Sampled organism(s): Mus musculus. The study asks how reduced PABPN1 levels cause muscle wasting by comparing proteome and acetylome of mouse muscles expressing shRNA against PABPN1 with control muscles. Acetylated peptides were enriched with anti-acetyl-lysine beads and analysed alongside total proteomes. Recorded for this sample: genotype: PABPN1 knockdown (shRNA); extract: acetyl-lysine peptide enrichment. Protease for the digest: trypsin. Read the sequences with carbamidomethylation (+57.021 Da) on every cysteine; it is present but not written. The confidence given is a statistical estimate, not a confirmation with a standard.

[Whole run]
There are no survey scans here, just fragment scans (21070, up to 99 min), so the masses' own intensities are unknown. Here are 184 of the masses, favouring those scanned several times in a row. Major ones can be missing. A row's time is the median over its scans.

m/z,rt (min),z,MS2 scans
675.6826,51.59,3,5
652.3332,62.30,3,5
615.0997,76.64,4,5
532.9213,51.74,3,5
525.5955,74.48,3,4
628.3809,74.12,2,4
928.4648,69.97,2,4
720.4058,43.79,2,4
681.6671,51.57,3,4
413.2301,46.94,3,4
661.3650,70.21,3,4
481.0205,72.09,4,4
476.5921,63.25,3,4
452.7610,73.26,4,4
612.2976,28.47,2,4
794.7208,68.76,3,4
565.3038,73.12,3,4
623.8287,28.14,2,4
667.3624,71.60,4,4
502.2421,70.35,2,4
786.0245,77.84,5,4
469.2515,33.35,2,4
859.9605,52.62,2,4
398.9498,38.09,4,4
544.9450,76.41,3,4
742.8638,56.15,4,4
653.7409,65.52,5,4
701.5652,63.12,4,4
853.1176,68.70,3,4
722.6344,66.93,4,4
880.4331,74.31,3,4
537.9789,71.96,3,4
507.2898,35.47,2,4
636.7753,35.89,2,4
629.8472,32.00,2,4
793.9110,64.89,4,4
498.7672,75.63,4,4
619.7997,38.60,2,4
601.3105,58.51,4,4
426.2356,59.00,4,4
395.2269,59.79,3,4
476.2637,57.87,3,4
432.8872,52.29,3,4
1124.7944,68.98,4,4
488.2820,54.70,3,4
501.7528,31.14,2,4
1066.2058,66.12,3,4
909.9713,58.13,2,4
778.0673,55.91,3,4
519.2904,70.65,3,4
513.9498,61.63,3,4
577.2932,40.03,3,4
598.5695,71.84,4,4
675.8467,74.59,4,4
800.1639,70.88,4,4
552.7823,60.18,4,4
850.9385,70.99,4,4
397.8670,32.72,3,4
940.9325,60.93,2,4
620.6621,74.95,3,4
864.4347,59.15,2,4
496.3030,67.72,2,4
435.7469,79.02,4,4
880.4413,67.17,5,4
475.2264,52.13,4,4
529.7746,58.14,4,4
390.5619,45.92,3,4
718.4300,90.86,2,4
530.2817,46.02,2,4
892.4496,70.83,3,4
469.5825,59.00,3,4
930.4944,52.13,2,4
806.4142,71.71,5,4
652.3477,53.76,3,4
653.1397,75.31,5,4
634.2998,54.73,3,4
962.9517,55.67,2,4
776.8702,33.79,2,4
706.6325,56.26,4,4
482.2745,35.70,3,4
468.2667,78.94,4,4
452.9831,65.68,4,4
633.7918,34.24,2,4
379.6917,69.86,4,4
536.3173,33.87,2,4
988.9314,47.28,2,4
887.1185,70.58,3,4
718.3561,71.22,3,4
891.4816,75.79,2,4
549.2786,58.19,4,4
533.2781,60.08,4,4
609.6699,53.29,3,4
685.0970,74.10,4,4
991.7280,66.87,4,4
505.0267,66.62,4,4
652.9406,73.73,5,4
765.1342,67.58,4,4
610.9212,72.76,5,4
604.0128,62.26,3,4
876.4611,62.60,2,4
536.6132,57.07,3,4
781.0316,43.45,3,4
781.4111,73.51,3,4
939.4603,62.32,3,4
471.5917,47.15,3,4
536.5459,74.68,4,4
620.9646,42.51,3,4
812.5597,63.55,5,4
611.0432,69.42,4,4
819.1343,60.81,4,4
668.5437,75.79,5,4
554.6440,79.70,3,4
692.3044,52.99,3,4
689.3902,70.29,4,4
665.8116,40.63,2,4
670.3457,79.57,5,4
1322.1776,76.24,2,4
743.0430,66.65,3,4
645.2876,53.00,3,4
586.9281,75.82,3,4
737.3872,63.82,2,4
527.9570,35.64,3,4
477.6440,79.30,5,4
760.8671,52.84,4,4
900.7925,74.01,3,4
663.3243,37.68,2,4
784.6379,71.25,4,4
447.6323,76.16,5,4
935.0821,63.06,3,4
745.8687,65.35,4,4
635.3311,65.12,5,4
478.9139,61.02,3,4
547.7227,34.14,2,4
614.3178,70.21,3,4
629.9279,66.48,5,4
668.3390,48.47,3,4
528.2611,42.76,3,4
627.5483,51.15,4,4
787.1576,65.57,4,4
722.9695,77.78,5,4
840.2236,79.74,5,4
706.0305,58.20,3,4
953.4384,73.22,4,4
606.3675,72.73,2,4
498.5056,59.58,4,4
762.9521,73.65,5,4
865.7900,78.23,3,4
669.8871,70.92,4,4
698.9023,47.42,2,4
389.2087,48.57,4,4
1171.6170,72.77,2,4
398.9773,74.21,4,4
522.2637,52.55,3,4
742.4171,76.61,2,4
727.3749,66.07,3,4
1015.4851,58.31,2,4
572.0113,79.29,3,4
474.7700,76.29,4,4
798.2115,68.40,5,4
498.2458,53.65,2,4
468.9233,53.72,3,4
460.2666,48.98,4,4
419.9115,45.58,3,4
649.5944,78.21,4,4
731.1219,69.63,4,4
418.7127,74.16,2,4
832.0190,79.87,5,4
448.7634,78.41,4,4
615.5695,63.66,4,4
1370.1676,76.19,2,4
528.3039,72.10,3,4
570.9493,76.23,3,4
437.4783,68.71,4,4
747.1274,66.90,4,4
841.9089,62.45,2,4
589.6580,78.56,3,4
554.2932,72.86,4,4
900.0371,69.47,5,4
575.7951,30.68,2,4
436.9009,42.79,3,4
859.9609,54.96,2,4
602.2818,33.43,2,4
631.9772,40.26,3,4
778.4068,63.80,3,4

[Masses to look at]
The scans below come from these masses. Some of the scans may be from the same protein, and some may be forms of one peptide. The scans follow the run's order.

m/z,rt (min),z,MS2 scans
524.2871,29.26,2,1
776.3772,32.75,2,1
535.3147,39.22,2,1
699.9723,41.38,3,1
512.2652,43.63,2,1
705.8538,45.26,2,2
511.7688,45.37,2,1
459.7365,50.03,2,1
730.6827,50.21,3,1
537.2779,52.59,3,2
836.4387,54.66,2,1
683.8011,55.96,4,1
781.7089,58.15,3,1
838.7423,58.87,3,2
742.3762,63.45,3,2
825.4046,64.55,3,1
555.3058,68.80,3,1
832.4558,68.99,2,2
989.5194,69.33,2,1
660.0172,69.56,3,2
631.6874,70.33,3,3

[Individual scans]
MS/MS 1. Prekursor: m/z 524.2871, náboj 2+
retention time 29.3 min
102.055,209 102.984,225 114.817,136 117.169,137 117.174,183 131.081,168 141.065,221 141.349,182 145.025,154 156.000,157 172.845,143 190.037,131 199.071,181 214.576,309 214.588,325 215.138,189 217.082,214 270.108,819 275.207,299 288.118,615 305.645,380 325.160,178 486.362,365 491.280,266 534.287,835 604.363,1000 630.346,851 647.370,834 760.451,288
Interpretation: ASEIISEK[Carbamyl]K [very weak]; ASEIISEKK[Carbamyl] [very weak]
Too few site-determining ions to place the modification firmly.
Assigned peaks, assuming the first:
* 102.06 = immonium E
* 131.08 = a2
* 141.07 = b2-18
* 199.07 = SE-18 internal
* 217.08 = SE internal
* 270.11 = b3-18
* 288.12 = b3
* 534.29 = y4
* 630.35 = y5-17
* 647.37 = y5
* 760.45 = y6

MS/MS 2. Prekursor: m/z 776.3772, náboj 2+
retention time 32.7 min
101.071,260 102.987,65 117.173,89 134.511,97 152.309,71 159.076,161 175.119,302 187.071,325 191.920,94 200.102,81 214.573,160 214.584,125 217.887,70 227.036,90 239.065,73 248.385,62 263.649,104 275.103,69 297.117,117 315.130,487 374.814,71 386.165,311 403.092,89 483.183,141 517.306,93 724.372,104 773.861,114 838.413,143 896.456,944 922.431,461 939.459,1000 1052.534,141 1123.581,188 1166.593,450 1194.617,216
Interpretation: DAQANITNTNYK[Carbamyl]R [strong]
Assigned peaks:
* 101.07 = immonium Q
* 159.08 = a2
* 175.12 = y1
* 187.07 = b2
* 200.10 = AQ internal
* 297.12 = b3-18
* 315.13 = b3
* 386.17 = b4
* 483.18 = b5-17
* 724.37 = y5
* 838.41 = y6
* 922.43 = y7-17
* 939.46 = y7
* 1052.53 = y8
* 1166.59 = y9

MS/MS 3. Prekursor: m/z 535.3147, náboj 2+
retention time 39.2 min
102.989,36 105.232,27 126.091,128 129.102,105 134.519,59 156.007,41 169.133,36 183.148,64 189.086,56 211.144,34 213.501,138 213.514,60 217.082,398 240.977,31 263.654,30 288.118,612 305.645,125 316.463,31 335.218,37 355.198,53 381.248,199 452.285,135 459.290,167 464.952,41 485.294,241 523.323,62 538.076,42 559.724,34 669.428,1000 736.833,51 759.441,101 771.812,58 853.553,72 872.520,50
Interpretation: TDAIPIK[Acetyl]AAK [moderate]; TDAIPIKAAK[Acetyl] [very weak]
Too few site-determining ions to place the modification firmly.
Assigned peaks, assuming the first:
* 126.09 = immonium K(ac)-17
* 129.10 = y1-18
* 183.15 = IP-28 internal
* 189.09 = a2
* 211.14 = IP internal
* 217.08 = b2
* 288.12 = b3
* 335.22 = y6^2+
* 381.25 = PIK[Acetyl] internal
* 452.29 = PIK[Acetyl]A internal
* 459.29 = y4
* 523.32 = PIK[Acetyl]AA internal
* 669.43 = y6
* 853.55 = y8

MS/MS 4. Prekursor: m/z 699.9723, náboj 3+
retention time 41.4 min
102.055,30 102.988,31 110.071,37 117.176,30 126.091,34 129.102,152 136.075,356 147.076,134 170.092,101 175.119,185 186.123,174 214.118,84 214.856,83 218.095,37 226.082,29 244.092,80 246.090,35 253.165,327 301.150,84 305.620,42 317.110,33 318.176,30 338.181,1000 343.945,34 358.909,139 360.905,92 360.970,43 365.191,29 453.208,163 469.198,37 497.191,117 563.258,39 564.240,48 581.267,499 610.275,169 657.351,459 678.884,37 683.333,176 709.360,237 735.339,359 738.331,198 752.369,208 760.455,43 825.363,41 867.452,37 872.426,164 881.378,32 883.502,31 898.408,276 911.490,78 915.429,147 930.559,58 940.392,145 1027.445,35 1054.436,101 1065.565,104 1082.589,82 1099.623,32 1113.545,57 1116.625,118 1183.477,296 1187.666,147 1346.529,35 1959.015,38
Interpretation: NMNHIQSDNEYK[Acetyl]QDYR picked at isotope +1 [very strong]
Assigned peaks:
* 102.06 = immonium E
* 110.07 = immonium H
* 126.09 = immonium K(ac)-17
* 136.08 = immonium Y
* 175.12 = y1
* 218.10 = a2
* 226.08 = NE-18 internal
* 244.09 = NE internal
* 246.09 = b2
* 317.11 = SDN internal
* 338.18 = y2
* 365.19 = NHI internal
* 453.21 = y3
* 469.20 = a4
* 497.19 = b4
* 563.26 = y4-18
* 564.24 = y4-17
* 581.27 = y4
* 610.28 = b5
* 738.33 = b6
* 825.36 = b7
* 940.39 = b8
* 1054.44 = b9
* 1183.48 = b10
* 1346.53 = b11

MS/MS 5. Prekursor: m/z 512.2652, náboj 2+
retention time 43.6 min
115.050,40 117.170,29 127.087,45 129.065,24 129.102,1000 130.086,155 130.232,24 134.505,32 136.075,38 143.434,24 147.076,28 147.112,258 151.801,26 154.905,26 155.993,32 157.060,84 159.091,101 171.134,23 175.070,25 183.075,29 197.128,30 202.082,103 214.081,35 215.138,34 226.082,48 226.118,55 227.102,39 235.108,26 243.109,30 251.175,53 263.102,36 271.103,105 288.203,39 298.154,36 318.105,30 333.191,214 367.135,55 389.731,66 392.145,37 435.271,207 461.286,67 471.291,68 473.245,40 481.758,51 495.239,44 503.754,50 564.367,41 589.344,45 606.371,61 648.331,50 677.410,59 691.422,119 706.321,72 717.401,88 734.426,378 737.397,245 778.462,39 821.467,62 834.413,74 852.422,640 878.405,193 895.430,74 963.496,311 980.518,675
Interpretation: K[Acetyl]DFEKWK picked at isotope +1 [strong]
Assigned peaks:
* 129.10 = y1-18
* 130.09 = y1-17
* 147.11 = y1
* 159.09 = immonium W
* 333.19 = y2
* 392.15 = DFE internal
* 461.29 = y3
* 737.40 = y5
* 834.41 = y6-18
* 852.42 = y6

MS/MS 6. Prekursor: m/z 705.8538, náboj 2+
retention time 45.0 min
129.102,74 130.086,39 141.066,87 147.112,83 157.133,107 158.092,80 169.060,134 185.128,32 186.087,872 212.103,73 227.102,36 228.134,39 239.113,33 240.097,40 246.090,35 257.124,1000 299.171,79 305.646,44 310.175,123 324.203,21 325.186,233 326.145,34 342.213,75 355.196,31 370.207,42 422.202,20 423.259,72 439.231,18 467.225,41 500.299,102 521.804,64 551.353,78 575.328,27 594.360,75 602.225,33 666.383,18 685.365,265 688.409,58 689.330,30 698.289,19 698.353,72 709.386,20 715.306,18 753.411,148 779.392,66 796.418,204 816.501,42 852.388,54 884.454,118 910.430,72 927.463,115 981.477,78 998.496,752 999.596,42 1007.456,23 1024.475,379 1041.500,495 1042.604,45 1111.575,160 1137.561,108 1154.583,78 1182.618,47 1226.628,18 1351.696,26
Interpretation: ANAINMSDK[Carbamyl]LYK [strong]
Assigned peaks:
* 129.10 = y1-18
* 130.09 = y1-17
* 147.11 = y1
* 157.13 = AI-28 internal
* 158.09 = a2
* 169.06 = b2-17
* 185.13 = AI internal
* 186.09 = b2
* 228.13 = IN internal
* 239.11 = b3-18
* 240.10 = b3-17
* 246.09 = NM internal
* 257.12 = b3
* 299.17 = NAI internal
* 310.18 = y2
* 342.21 = a4
* 370.21 = b4
* 423.26 = y3
* 467.23 = b5-17
* 594.36 = y4
* 709.39 = y5
* 779.39 = y6-17
* 796.42 = y6
* 910.43 = y7-17
* 927.46 = y7
* 1024.48 = y8-17
* 1041.50 = y8
* 1137.56 = y9-17
* 1154.58 = y9

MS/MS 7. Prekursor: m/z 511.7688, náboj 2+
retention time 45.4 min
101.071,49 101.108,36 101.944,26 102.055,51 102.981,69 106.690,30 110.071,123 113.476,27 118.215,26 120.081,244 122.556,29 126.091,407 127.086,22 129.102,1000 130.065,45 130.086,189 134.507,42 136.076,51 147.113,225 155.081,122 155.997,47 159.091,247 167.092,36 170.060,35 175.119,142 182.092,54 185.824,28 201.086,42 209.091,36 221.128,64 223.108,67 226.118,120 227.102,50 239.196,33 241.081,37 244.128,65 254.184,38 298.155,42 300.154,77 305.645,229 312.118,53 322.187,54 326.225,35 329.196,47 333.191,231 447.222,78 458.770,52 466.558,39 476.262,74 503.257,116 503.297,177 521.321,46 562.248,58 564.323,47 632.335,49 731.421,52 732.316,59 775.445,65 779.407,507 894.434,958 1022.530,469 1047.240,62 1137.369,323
Interpretation: KDFEK[Acetyl]WK [very strong]
Assigned peaks:
* 101.11 = a1
* 102.06 = immonium E
* 120.08 = immonium F
* 126.09 = immonium K(ac)-17
* 129.10 = y1-18
* 130.09 = y1-17
* 147.11 = y1
* 159.09 = immonium W
* 226.12 = b2-18
* 227.10 = b2-17
* 244.13 = b2
* 300.15 = EK[Acetyl] internal
* 333.19 = y2
* 447.22 = FEK[Acetyl] internal
* 503.26 = p-17^2+
* 503.30 = y3
* 562.25 = DFEK[Acetyl] internal
* 632.34 = y4
* 779.41 = y5
* 894.43 = y6
* 1022.53 = p

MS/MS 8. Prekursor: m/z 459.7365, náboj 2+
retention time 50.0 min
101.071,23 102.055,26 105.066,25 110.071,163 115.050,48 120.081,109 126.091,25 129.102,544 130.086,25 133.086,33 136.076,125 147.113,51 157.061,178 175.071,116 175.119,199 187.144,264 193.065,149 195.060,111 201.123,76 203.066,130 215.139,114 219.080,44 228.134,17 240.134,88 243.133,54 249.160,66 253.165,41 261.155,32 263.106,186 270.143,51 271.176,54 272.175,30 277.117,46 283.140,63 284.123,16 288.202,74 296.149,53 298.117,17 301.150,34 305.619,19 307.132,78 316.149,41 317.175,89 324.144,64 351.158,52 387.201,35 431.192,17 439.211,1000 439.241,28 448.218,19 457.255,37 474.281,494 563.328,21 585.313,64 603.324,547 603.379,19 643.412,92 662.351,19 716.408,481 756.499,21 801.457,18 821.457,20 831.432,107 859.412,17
Interpretation: SDLEWLR [very strong]
Assigned peaks:
* 102.06 = immonium E
* 175.07 = a2
* 175.12 = y1
* 203.07 = b2
* 271.18 = y2-17
* 288.20 = y2
* 316.15 = b3
* 457.26 = y3-17
* 474.28 = y3
* 585.31 = y4-18
* 603.32 = y4
* 716.41 = y5
* 831.43 = y6

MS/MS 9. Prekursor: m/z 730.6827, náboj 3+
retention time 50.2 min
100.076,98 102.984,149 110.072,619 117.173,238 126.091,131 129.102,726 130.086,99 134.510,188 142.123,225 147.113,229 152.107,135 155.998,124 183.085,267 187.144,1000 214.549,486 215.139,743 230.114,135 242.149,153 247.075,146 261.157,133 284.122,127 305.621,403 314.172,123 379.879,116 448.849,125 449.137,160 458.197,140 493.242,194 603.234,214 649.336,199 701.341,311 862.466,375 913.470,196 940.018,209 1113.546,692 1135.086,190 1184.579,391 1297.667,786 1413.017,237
Interpretation: LTDSMDMVLAK[Acetyl]QNAHTMNK [strong]
Assigned peaks:
* 110.07 = immonium H
* 126.09 = immonium K(ac)-17
* 129.10 = y1-18
* 130.09 = y1-17
* 147.11 = y1
* 187.14 = a2
* 215.14 = b2
* 242.15 = AK[Acetyl] internal
* 247.08 = MD internal
* 261.16 = y2
* 449.14 = DSMD internal
* 493.24 = y4
* 649.34 = y11^2+
* 701.34 = y6
* 1113.55 = y9
* 1184.58 = y10
* 1297.67 = y11

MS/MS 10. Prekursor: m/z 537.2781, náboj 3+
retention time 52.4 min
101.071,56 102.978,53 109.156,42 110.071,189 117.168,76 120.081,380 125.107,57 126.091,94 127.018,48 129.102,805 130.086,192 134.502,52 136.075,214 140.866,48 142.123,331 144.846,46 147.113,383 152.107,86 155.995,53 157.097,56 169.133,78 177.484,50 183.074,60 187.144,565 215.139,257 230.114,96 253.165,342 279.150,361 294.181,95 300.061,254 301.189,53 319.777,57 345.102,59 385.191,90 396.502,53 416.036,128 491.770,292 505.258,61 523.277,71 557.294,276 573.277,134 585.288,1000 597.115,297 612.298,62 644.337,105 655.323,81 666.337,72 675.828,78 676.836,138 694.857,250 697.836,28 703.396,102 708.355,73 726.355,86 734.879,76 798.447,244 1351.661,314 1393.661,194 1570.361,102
Interpretation: YRQHPSTFQFK[Acetyl]K picked at isotope +1 [moderate]
Assigned peaks:
* 101.07 = immonium Q
* 110.07 = immonium H
* 120.08 = immonium F
* 126.09 = immonium K(ac)-17
* 129.10 = y1-18
* 130.09 = y1-17
* 136.08 = immonium Y
* 147.11 = y1
* 385.19 = b6^2+
* 557.29 = a4
* 573.28 = b9^2+
* 585.29 = b4

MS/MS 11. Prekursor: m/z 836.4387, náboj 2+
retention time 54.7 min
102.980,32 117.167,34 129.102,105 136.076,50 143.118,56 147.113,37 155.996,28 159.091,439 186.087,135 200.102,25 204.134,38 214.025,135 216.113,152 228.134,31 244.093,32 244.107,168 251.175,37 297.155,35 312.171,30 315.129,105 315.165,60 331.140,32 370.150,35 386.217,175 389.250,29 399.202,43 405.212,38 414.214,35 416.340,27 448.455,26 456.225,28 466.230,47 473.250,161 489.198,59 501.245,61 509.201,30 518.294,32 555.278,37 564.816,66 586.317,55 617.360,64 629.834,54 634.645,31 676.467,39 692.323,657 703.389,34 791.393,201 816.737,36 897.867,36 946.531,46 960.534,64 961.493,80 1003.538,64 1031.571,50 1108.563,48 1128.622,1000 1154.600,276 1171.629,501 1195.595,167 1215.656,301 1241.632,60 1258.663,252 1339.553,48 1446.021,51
Interpretation: GLGWSPAGSLEVEK[Carbamyl]AK [strong]
Assigned peaks:
* 129.10 = y1-18
* 143.12 = a2
* 147.11 = y1
* 159.09 = immonium W
* 228.13 = b3
* 331.14 = GWS internal
* 386.22 = a4
* 389.25 = y3
* 414.21 = b4
* 473.25 = a5
* 501.25 = b5
* 518.29 = y4
* 555.28 = PAGSLE internal
* 586.32 = y11^2+
* 617.36 = y5
* 629.83 = y12^2+
* 1003.54 = y9
* 1171.63 = y11
* 1241.63 = y12-17
* 1258.66 = y12

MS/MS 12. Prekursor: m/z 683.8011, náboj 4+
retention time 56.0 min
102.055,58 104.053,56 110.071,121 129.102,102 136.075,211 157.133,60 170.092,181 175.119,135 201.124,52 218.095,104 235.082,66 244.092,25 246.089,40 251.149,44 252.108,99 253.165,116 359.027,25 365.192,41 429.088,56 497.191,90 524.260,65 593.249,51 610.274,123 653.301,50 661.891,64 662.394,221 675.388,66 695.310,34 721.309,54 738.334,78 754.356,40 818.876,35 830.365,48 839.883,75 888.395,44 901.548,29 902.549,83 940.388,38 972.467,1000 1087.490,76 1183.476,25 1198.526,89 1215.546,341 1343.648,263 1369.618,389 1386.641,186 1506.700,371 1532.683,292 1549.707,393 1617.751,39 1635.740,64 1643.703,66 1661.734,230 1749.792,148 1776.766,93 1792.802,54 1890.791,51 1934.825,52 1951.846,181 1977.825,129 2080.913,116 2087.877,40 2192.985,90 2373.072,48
Interpretation: NMNHIQSDNEYK[Carbamyl]QDYREWYR [moderate]
Assigned peaks:
* 102.06 = immonium E
* 104.05 = immonium M
* 110.07 = immonium H
* 136.08 = immonium Y
* 175.12 = y1
* 218.10 = a2
* 244.09 = NE internal
* 246.09 = b2
* 251.15 = HI internal
* 252.11 = NH internal
* 365.19 = NHI internal
* 497.19 = b4
* 524.26 = y3
* 593.25 = b5-17
* 610.27 = b5
* 653.30 = y4
* 721.31 = b6-17
* 738.33 = b6
* 839.88 = y11^2+
* 888.40 = y12-17^2+
* 940.39 = b8
* 972.47 = y6
* 1087.49 = y7
* 1183.48 = b10
* 1198.53 = y8-17
* 1215.55 = y8
* 1369.62 = y9-17
* 1386.64 = y9
* 1532.68 = y10-17
* 1549.71 = y10
* 1661.73 = y11-17
* 1792.80 = y12
* 1890.79 = y13-17
* 1977.83 = y14-17
* 2373.07 = y17

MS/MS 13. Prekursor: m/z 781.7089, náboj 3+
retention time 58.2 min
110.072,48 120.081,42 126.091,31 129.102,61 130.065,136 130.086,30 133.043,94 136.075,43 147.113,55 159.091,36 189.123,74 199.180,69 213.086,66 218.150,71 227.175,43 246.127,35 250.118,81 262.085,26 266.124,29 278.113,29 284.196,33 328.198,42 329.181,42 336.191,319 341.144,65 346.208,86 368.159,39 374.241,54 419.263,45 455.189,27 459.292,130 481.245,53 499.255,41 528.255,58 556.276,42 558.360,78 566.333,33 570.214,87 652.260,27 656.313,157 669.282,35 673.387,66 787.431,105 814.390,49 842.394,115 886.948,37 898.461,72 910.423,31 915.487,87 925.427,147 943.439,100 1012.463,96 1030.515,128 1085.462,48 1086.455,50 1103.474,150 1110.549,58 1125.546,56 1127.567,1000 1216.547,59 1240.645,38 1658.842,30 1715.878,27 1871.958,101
Interpretation: NYLHQWTCLPDQNDVIQAK [very strong]
Assigned peaks:
* 110.07 = immonium H
* 129.10 = y1-18
* 130.09 = y1-17
* 133.04 = immonium C(cam)
* 136.08 = immonium Y
* 147.11 = y1
* 159.09 = immonium W
* 213.09 = PD internal
* 218.15 = y2
* 250.12 = a2
* 262.09 = TC internal
* 266.12 = HQ internal
* 278.11 = b2
* 328.20 = y3-18
* 329.18 = y3-17
* 341.14 = PDQ internal
* 346.21 = y3
* 455.19 = PDQN internal
* 459.29 = y4
* 528.26 = b4
* 558.36 = y5
* 570.21 = PDQND internal
* 656.31 = b5
* 669.28 = PDQNDV internal
* 673.39 = y6
* 787.43 = y7
* 842.39 = b6
* 898.46 = y8-17
* 915.49 = y8
* 925.43 = b7-18
* 943.44 = b7
* 1030.52 = y9
* 1085.46 = b8-18
* 1103.47 = b8
* 1110.55 = y10-17
* 1127.57 = y10
* 1216.55 = b9
* 1240.65 = y11

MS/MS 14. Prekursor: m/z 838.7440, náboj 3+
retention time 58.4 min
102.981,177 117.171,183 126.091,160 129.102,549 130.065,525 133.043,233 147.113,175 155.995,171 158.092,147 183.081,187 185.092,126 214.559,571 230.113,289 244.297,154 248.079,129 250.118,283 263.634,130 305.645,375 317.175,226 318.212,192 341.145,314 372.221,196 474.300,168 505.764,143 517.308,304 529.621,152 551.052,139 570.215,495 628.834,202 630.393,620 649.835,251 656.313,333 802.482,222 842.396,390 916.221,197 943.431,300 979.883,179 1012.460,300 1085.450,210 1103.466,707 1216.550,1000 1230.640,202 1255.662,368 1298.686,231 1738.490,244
Interpretation: NYLHQWTCLPDQNDVIQAK[Carbamyl]K [weak]
Assigned peaks:
* 129.10 = y1-18
* 133.04 = immonium C(cam)
* 147.11 = y1
* 250.12 = a2
* 318.21 = y2
* 341.15 = PDQ internal
* 372.22 = y3-17
* 517.31 = y4
* 570.22 = PDQND internal
* 630.39 = y5
* 649.84 = y11^2+
* 656.31 = b5
* 842.40 = b6
* 943.43 = b7
* 1085.45 = b8-18
* 1103.47 = b8
* 1216.55 = b9

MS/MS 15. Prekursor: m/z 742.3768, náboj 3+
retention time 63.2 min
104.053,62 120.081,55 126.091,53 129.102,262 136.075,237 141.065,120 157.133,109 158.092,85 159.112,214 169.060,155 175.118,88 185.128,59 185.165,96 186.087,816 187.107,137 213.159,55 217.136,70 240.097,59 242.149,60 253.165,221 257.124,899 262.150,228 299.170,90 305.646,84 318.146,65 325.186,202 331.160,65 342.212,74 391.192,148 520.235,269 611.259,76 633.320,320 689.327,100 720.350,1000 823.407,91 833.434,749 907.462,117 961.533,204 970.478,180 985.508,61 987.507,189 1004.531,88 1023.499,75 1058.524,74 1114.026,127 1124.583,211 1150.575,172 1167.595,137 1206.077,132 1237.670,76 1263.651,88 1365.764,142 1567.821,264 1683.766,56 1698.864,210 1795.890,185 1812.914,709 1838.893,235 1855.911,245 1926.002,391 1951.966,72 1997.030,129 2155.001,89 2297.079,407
Interpretation: unknown

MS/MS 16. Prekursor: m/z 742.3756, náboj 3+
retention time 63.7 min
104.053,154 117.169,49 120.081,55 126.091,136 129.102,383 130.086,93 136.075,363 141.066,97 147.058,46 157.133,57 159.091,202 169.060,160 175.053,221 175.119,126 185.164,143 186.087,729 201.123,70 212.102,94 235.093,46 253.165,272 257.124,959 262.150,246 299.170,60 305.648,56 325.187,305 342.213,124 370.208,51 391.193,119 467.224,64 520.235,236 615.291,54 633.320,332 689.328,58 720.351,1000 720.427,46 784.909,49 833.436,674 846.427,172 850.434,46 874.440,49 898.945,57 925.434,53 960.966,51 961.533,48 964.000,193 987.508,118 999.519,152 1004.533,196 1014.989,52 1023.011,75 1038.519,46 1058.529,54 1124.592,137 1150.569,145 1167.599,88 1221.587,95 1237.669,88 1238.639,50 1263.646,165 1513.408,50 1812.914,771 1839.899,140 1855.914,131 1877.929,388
Compared with scan 6, the neutral mass is about 814.41 Da heavier. Shared peaks include scan 6's b2, b3 and b4. Moved by the same mass: scan 6's y8 to 1855.91 (y15 here).
Interpretation: ANAINMSDKLYK[Carbamyl]LSLEESR [strong]
Assigned peaks:
* 104.05 = immonium M
* 136.08 = immonium Y
* 169.06 = b2-17
* 175.12 = y1
* 186.09 = b2
* 201.12 = LS internal
* 257.12 = b3
* 262.15 = y2
* 299.17 = NAI internal
* 342.21 = a4
* 370.21 = b4
* 391.19 = y3
* 467.22 = b5-17
* 520.24 = y4
* 615.29 = b6
* 633.32 = y5
* 720.35 = y6
* 833.44 = y7
* 987.51 = y8-17
* 1004.53 = y8
* 1058.53 = b10
* 1150.57 = y9-17
* 1167.60 = y9
* 1221.59 = b11
* 1263.65 = y10-17
* 1855.91 = y15

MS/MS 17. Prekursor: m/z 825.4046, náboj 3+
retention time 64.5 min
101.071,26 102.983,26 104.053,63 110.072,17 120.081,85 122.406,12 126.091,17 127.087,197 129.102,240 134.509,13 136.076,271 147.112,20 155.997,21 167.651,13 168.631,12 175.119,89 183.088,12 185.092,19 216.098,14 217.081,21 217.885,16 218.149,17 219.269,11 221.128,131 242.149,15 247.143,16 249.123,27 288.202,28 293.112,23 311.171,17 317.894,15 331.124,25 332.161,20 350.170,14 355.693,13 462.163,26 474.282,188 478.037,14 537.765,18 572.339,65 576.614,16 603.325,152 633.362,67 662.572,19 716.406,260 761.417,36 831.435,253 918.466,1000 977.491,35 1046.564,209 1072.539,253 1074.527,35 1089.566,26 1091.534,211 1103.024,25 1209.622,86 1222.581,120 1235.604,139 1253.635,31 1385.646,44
Interpretation: KVYELQSENMYK[Acetyl]SDLEWLR picked at isotope +1 [very strong]
Assigned peaks:
* 101.07 = immonium Q
* 104.05 = immonium M
* 126.09 = immonium K(ac)-17
* 136.08 = immonium Y
* 175.12 = y1
* 216.10 = QS internal
* 217.08 = SE internal
* 242.15 = LQ internal
* 288.20 = y2
* 293.11 = YE internal
* 331.12 = SEN internal
* 462.16 = SENM internal
* 474.28 = y3
* 603.33 = y4
* 633.36 = b5
* 716.41 = y5
* 761.42 = b6
* 831.44 = y6
* 918.47 = y7
* 977.49 = b8
* 1091.53 = b9
* 1222.58 = b10
* 1385.65 = b11

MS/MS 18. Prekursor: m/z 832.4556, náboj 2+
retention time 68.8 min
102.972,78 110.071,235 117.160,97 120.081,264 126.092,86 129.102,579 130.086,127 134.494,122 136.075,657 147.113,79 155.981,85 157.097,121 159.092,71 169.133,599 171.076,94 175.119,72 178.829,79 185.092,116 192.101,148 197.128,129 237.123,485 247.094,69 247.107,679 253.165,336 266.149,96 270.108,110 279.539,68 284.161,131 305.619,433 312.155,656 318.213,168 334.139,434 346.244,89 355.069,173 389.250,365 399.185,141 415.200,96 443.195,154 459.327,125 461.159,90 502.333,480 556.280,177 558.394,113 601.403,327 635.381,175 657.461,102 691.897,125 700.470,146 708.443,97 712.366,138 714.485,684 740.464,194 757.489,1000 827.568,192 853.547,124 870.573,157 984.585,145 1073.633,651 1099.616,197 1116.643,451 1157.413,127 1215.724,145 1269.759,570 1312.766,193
Interpretation: YTSPVDMLGVVLAK[Carbamyl]K [strong]
Assigned peaks:
* 129.10 = y1-18
* 130.09 = y1-17
* 136.08 = immonium Y
* 147.11 = y1
* 157.10 = GV internal
* 169.13 = PV-28 internal
* 185.09 = SP internal
* 197.13 = PV internal
* 237.12 = a2
* 247.11 = b2-18
* 266.15 = SPV-18 internal
* 284.16 = SPV internal
* 312.16 = PVD internal
* 318.21 = y2
* 334.14 = b3-18
* 389.25 = y3
* 399.19 = SPVD internal
* 443.20 = PVDM internal
* 502.33 = y4
* 556.28 = PVDML internal
* 601.40 = y5
* 700.47 = y6
* 740.46 = y7-17
* 757.49 = y7
* 853.55 = y8-17
* 870.57 = y8
* 984.59 = y9-17
* 1099.62 = y10-17
* 1116.64 = y10
* 1312.77 = y12

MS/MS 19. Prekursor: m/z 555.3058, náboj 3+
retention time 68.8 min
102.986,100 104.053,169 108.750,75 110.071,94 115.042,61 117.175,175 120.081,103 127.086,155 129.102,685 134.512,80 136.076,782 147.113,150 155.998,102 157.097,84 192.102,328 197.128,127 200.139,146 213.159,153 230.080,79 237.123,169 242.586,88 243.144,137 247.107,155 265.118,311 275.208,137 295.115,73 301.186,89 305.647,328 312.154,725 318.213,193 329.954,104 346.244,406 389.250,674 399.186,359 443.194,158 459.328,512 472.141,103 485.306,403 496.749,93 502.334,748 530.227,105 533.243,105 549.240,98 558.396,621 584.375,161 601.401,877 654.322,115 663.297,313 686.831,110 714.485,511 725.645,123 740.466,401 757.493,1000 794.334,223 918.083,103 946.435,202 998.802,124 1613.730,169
The same neutral mass as scan 18, in a different charge state and at about the same time. Shared peaks include that scan's y1, y2, y3, y4, y5 and y7.
Interpretation: YTSPVDMLGVVLAK[Carbamyl]K [strong]
Assigned peaks:
* 104.05 = immonium M
* 129.10 = y1-18
* 136.08 = immonium Y
* 147.11 = y1
* 157.10 = GV internal
* 197.13 = PV internal
* 213.16 = VL internal
* 237.12 = a2
* 243.14 = AK[Carbamyl] internal
* 247.11 = b2-18
* 265.12 = b2
* 301.19 = y2-17
* 312.15 = PVD internal
* 318.21 = y2
* 389.25 = y3
* 399.19 = SPVD internal
* 443.19 = PVDM internal
* 485.31 = y4-17
* 502.33 = y4
* 584.38 = y5-17
* 601.40 = y5
* 663.30 = b6
* 740.47 = y7-17
* 757.49 = y7
* 794.33 = b7
* 946.44 = b9-18

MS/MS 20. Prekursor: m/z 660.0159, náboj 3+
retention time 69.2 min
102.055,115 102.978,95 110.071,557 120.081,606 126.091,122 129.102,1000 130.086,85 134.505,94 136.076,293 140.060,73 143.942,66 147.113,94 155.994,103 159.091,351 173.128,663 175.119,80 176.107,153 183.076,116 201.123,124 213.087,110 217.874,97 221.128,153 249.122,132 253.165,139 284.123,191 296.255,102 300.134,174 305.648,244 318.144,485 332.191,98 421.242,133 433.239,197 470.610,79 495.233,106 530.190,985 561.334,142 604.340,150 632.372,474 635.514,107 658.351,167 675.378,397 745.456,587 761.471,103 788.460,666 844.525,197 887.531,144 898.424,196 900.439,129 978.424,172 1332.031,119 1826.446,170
Interpretation: FTSIPDAMDIVLAK[Carbamyl]TNAK [strong]
Assigned peaks:
* 120.08 = immonium F
* 129.10 = y1-18
* 130.09 = y1-17
* 147.11 = y1
* 201.12 = y2-17
* 221.13 = a2
* 249.12 = b2
* 284.12 = PDA internal
* 318.14 = b3-18
* 332.19 = y3
* 433.24 = y4
* 530.19 = PDAMD internal
* 604.34 = y5
* 658.35 = y6-17
* 675.38 = y6
* 788.46 = y7
* 887.53 = y8
* 978.42 = b9

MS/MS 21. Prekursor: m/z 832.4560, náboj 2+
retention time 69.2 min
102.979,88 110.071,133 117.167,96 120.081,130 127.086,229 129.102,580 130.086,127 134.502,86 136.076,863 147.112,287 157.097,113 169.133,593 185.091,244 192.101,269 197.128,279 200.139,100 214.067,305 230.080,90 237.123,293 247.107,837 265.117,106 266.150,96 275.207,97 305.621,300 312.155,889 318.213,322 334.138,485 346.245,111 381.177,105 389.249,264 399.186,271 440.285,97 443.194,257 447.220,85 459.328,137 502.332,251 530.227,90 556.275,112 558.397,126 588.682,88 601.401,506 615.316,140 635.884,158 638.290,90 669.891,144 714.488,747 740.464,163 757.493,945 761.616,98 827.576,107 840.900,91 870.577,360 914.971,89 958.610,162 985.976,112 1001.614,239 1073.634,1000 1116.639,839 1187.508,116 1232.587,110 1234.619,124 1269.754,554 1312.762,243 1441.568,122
The same precursor as scan 18 and at about the same time. Recurring here: that scan's y2, y3, y4, y5, y7, y8, y10 and y12.
Interpretation: YTSPVDMLGVVLAK[Carbamyl]K [strong]
Assigned peaks:
* 129.10 = y1-18
* 130.09 = y1-17
* 136.08 = immonium Y
* 147.11 = y1
* 157.10 = GV internal
* 169.13 = PV-28 internal
* 185.09 = SP internal
* 197.13 = PV internal
* 237.12 = a2
* 247.11 = b2-18
* 265.12 = b2
* 312.16 = PVD internal
* 318.21 = y2
* 334.14 = b3-18
* 389.25 = y3
* 399.19 = SPVD internal
* 443.19 = PVDM internal
* 502.33 = y4
* 556.28 = PVDML internal
* 601.40 = y5
* 740.46 = y7-17
* 757.49 = y7
* 870.58 = y8
* 1001.61 = y9
* 1116.64 = y10
* 1312.76 = y12

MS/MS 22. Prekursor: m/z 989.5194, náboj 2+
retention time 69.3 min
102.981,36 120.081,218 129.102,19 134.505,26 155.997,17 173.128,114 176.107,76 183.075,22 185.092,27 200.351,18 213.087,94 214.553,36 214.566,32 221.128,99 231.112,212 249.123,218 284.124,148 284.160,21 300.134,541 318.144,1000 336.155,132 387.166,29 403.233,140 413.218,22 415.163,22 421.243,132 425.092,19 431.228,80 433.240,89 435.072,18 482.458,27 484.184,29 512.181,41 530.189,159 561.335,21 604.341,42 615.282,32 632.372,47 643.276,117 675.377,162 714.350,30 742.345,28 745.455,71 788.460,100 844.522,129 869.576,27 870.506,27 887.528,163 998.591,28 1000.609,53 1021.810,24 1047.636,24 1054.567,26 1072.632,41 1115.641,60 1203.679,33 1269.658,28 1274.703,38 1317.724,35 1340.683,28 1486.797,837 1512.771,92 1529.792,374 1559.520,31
The same neutral mass as scan 20, at another charge and at about the same time. The peaks in common include scan 20's b2, y4, y5, y6, y7 and y8.
Interpretation: FTSIPDAMDIVLAK[Carbamyl]TNAK [strong]
Assigned peaks:
* 120.08 = immonium F
* 129.10 = y1-18
* 185.09 = PD-28 internal
* 213.09 = PD internal
* 221.13 = a2
* 231.11 = b2-18
* 249.12 = b2
* 284.12 = PDA internal
* 318.14 = b3-18
* 336.16 = b3
* 415.16 = PDAM internal
* 431.23 = b4-18
* 433.24 = y4
* 530.19 = PDAMD internal
* 604.34 = y5
* 643.28 = PDAMDI internal
* 675.38 = y6
* 714.35 = b7-18
* 788.46 = y7
* 870.51 = y8-17
* 887.53 = y8
* 1000.61 = y9
* 1115.64 = y10
* 1317.72 = y12
* 1512.77 = y14-17
* 1529.79 = y14

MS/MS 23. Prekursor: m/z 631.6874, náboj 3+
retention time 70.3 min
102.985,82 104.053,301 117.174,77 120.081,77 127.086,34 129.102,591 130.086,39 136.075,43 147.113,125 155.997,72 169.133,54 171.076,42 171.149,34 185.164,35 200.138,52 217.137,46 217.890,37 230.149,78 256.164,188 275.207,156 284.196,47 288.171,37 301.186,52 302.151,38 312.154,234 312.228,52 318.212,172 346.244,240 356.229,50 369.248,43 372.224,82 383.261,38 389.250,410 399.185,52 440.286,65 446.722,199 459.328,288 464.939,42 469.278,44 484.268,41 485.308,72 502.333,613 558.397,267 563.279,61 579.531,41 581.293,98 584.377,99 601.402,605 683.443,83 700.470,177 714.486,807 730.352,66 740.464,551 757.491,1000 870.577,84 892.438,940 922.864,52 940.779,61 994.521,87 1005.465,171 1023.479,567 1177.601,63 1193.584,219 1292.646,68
Against scan 21, the neutral mass is about 229.14 Da heavier. The peaks in common include scan 21's y1, y2, y3, y4, y5, y7 and y8.
Interpretation: TKYTSPVDMLGVVLAK[Carbamyl]K [strong]
Assigned peaks:
* 104.05 = immonium M
* 129.10 = y1-18
* 130.09 = y1-17
* 136.08 = immonium Y
* 147.11 = y1
* 230.15 = b2
* 256.16 = GVV internal
* 284.20 = VLA internal
* 301.19 = y2-17
* 302.15 = MLG internal
* 312.15 = PVD internal
* 312.23 = VVL internal
* 318.21 = y2
* 356.23 = LAK[Carbamyl] internal
* 369.25 = LGVV internal
* 372.22 = y3-17
* 389.25 = y3
* 399.19 = SPVD internal
* 446.72 = b8^2+
* 485.31 = y4-17
* 502.33 = y4
* 563.28 = b5-18
* 581.29 = b5
* 584.38 = y5-17
* 601.40 = y5
* 683.44 = y6-17
* 700.47 = y6
* 740.46 = y7-17
* 757.49 = y7
* 870.58 = y8
* 892.44 = b8
* 1005.47 = b9-18
* 1023.48 = b9
* 1193.58 = b11
* 1292.65 = b12

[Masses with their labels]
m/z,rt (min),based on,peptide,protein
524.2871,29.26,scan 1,ASEIISEK[Carbamyl]K (only a guess),"Neb, if the peptide is right"
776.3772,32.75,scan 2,DAQANITNTNYK[Carbamyl]R,Neb
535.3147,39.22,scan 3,TDAIPIK[Acetyl]AAK (site uncertain),Neb
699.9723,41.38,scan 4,NMNHIQSDNEYK[Acetyl]QDYR picked at isotope +1,Neb
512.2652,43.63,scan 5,K[Acetyl]DFEKWK picked at isotope +1,Neb
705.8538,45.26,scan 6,ANAINMSDK[Carbamyl]LYK,Neb
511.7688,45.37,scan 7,KDFEK[Acetyl]WK,Neb
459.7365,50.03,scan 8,SDLEWLR,Neb
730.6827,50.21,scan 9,LTDSMDMVLAK[Acetyl]QNAHTMNK,Neb
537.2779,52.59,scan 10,YRQHPSTFQFK[Acetyl]K picked at isotope +1 (uncertain),"Neb, if the peptide is right"
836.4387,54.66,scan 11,GLGWSPAGSLEVEK[Carbamyl]AK,Neb
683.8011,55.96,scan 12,NMNHIQSDNEYK[Carbamyl]QDYREWYR (uncertain),"Neb, if the peptide is right"
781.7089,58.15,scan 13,NYLHQWTCLPDQNDVIQAK,Neb
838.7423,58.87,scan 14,NYLHQWTCLPDQNDVIQAK[Carbamyl]K (only a guess),"Neb, if the peptide is right"
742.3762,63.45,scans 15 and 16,ANAINMSDKLYK[Carbamyl]LSLEESR,Neb
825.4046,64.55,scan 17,KVYELQSENMYK[Acetyl]SDLEWLR picked at isotope +1,Neb
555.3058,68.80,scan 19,YTSPVDMLGVVLAK[Carbamyl]K,Neb
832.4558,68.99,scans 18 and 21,YTSPVDMLGVVLAK[Carbamyl]K,Neb
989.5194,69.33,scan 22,FTSIPDAMDIVLAK[Carbamyl]TNAK,Neb
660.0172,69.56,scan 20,FTSIPDAMDIVLAK[Carbamyl]TNAK,Neb
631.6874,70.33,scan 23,TKYTSPVDMLGVVLAK[Carbamyl]K,Neb

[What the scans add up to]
- Scans 2, 3, 4, 5, 6, 7, 8, 9, 11, 13, 16, 17, 18, 19, 20, 21, 22 and 23: 14 peptides of Nebulin (Neb, A0A571BF58). These scans cover residues 2013-2031, 2039-2048, 2122-2134, 2153-2168, 2173-2188, 2211-2229, 2343-2366, 2378-2415 and 2451-2468 of its 7523 residues. Scans 1, 10, 12 and 14 may belong here too.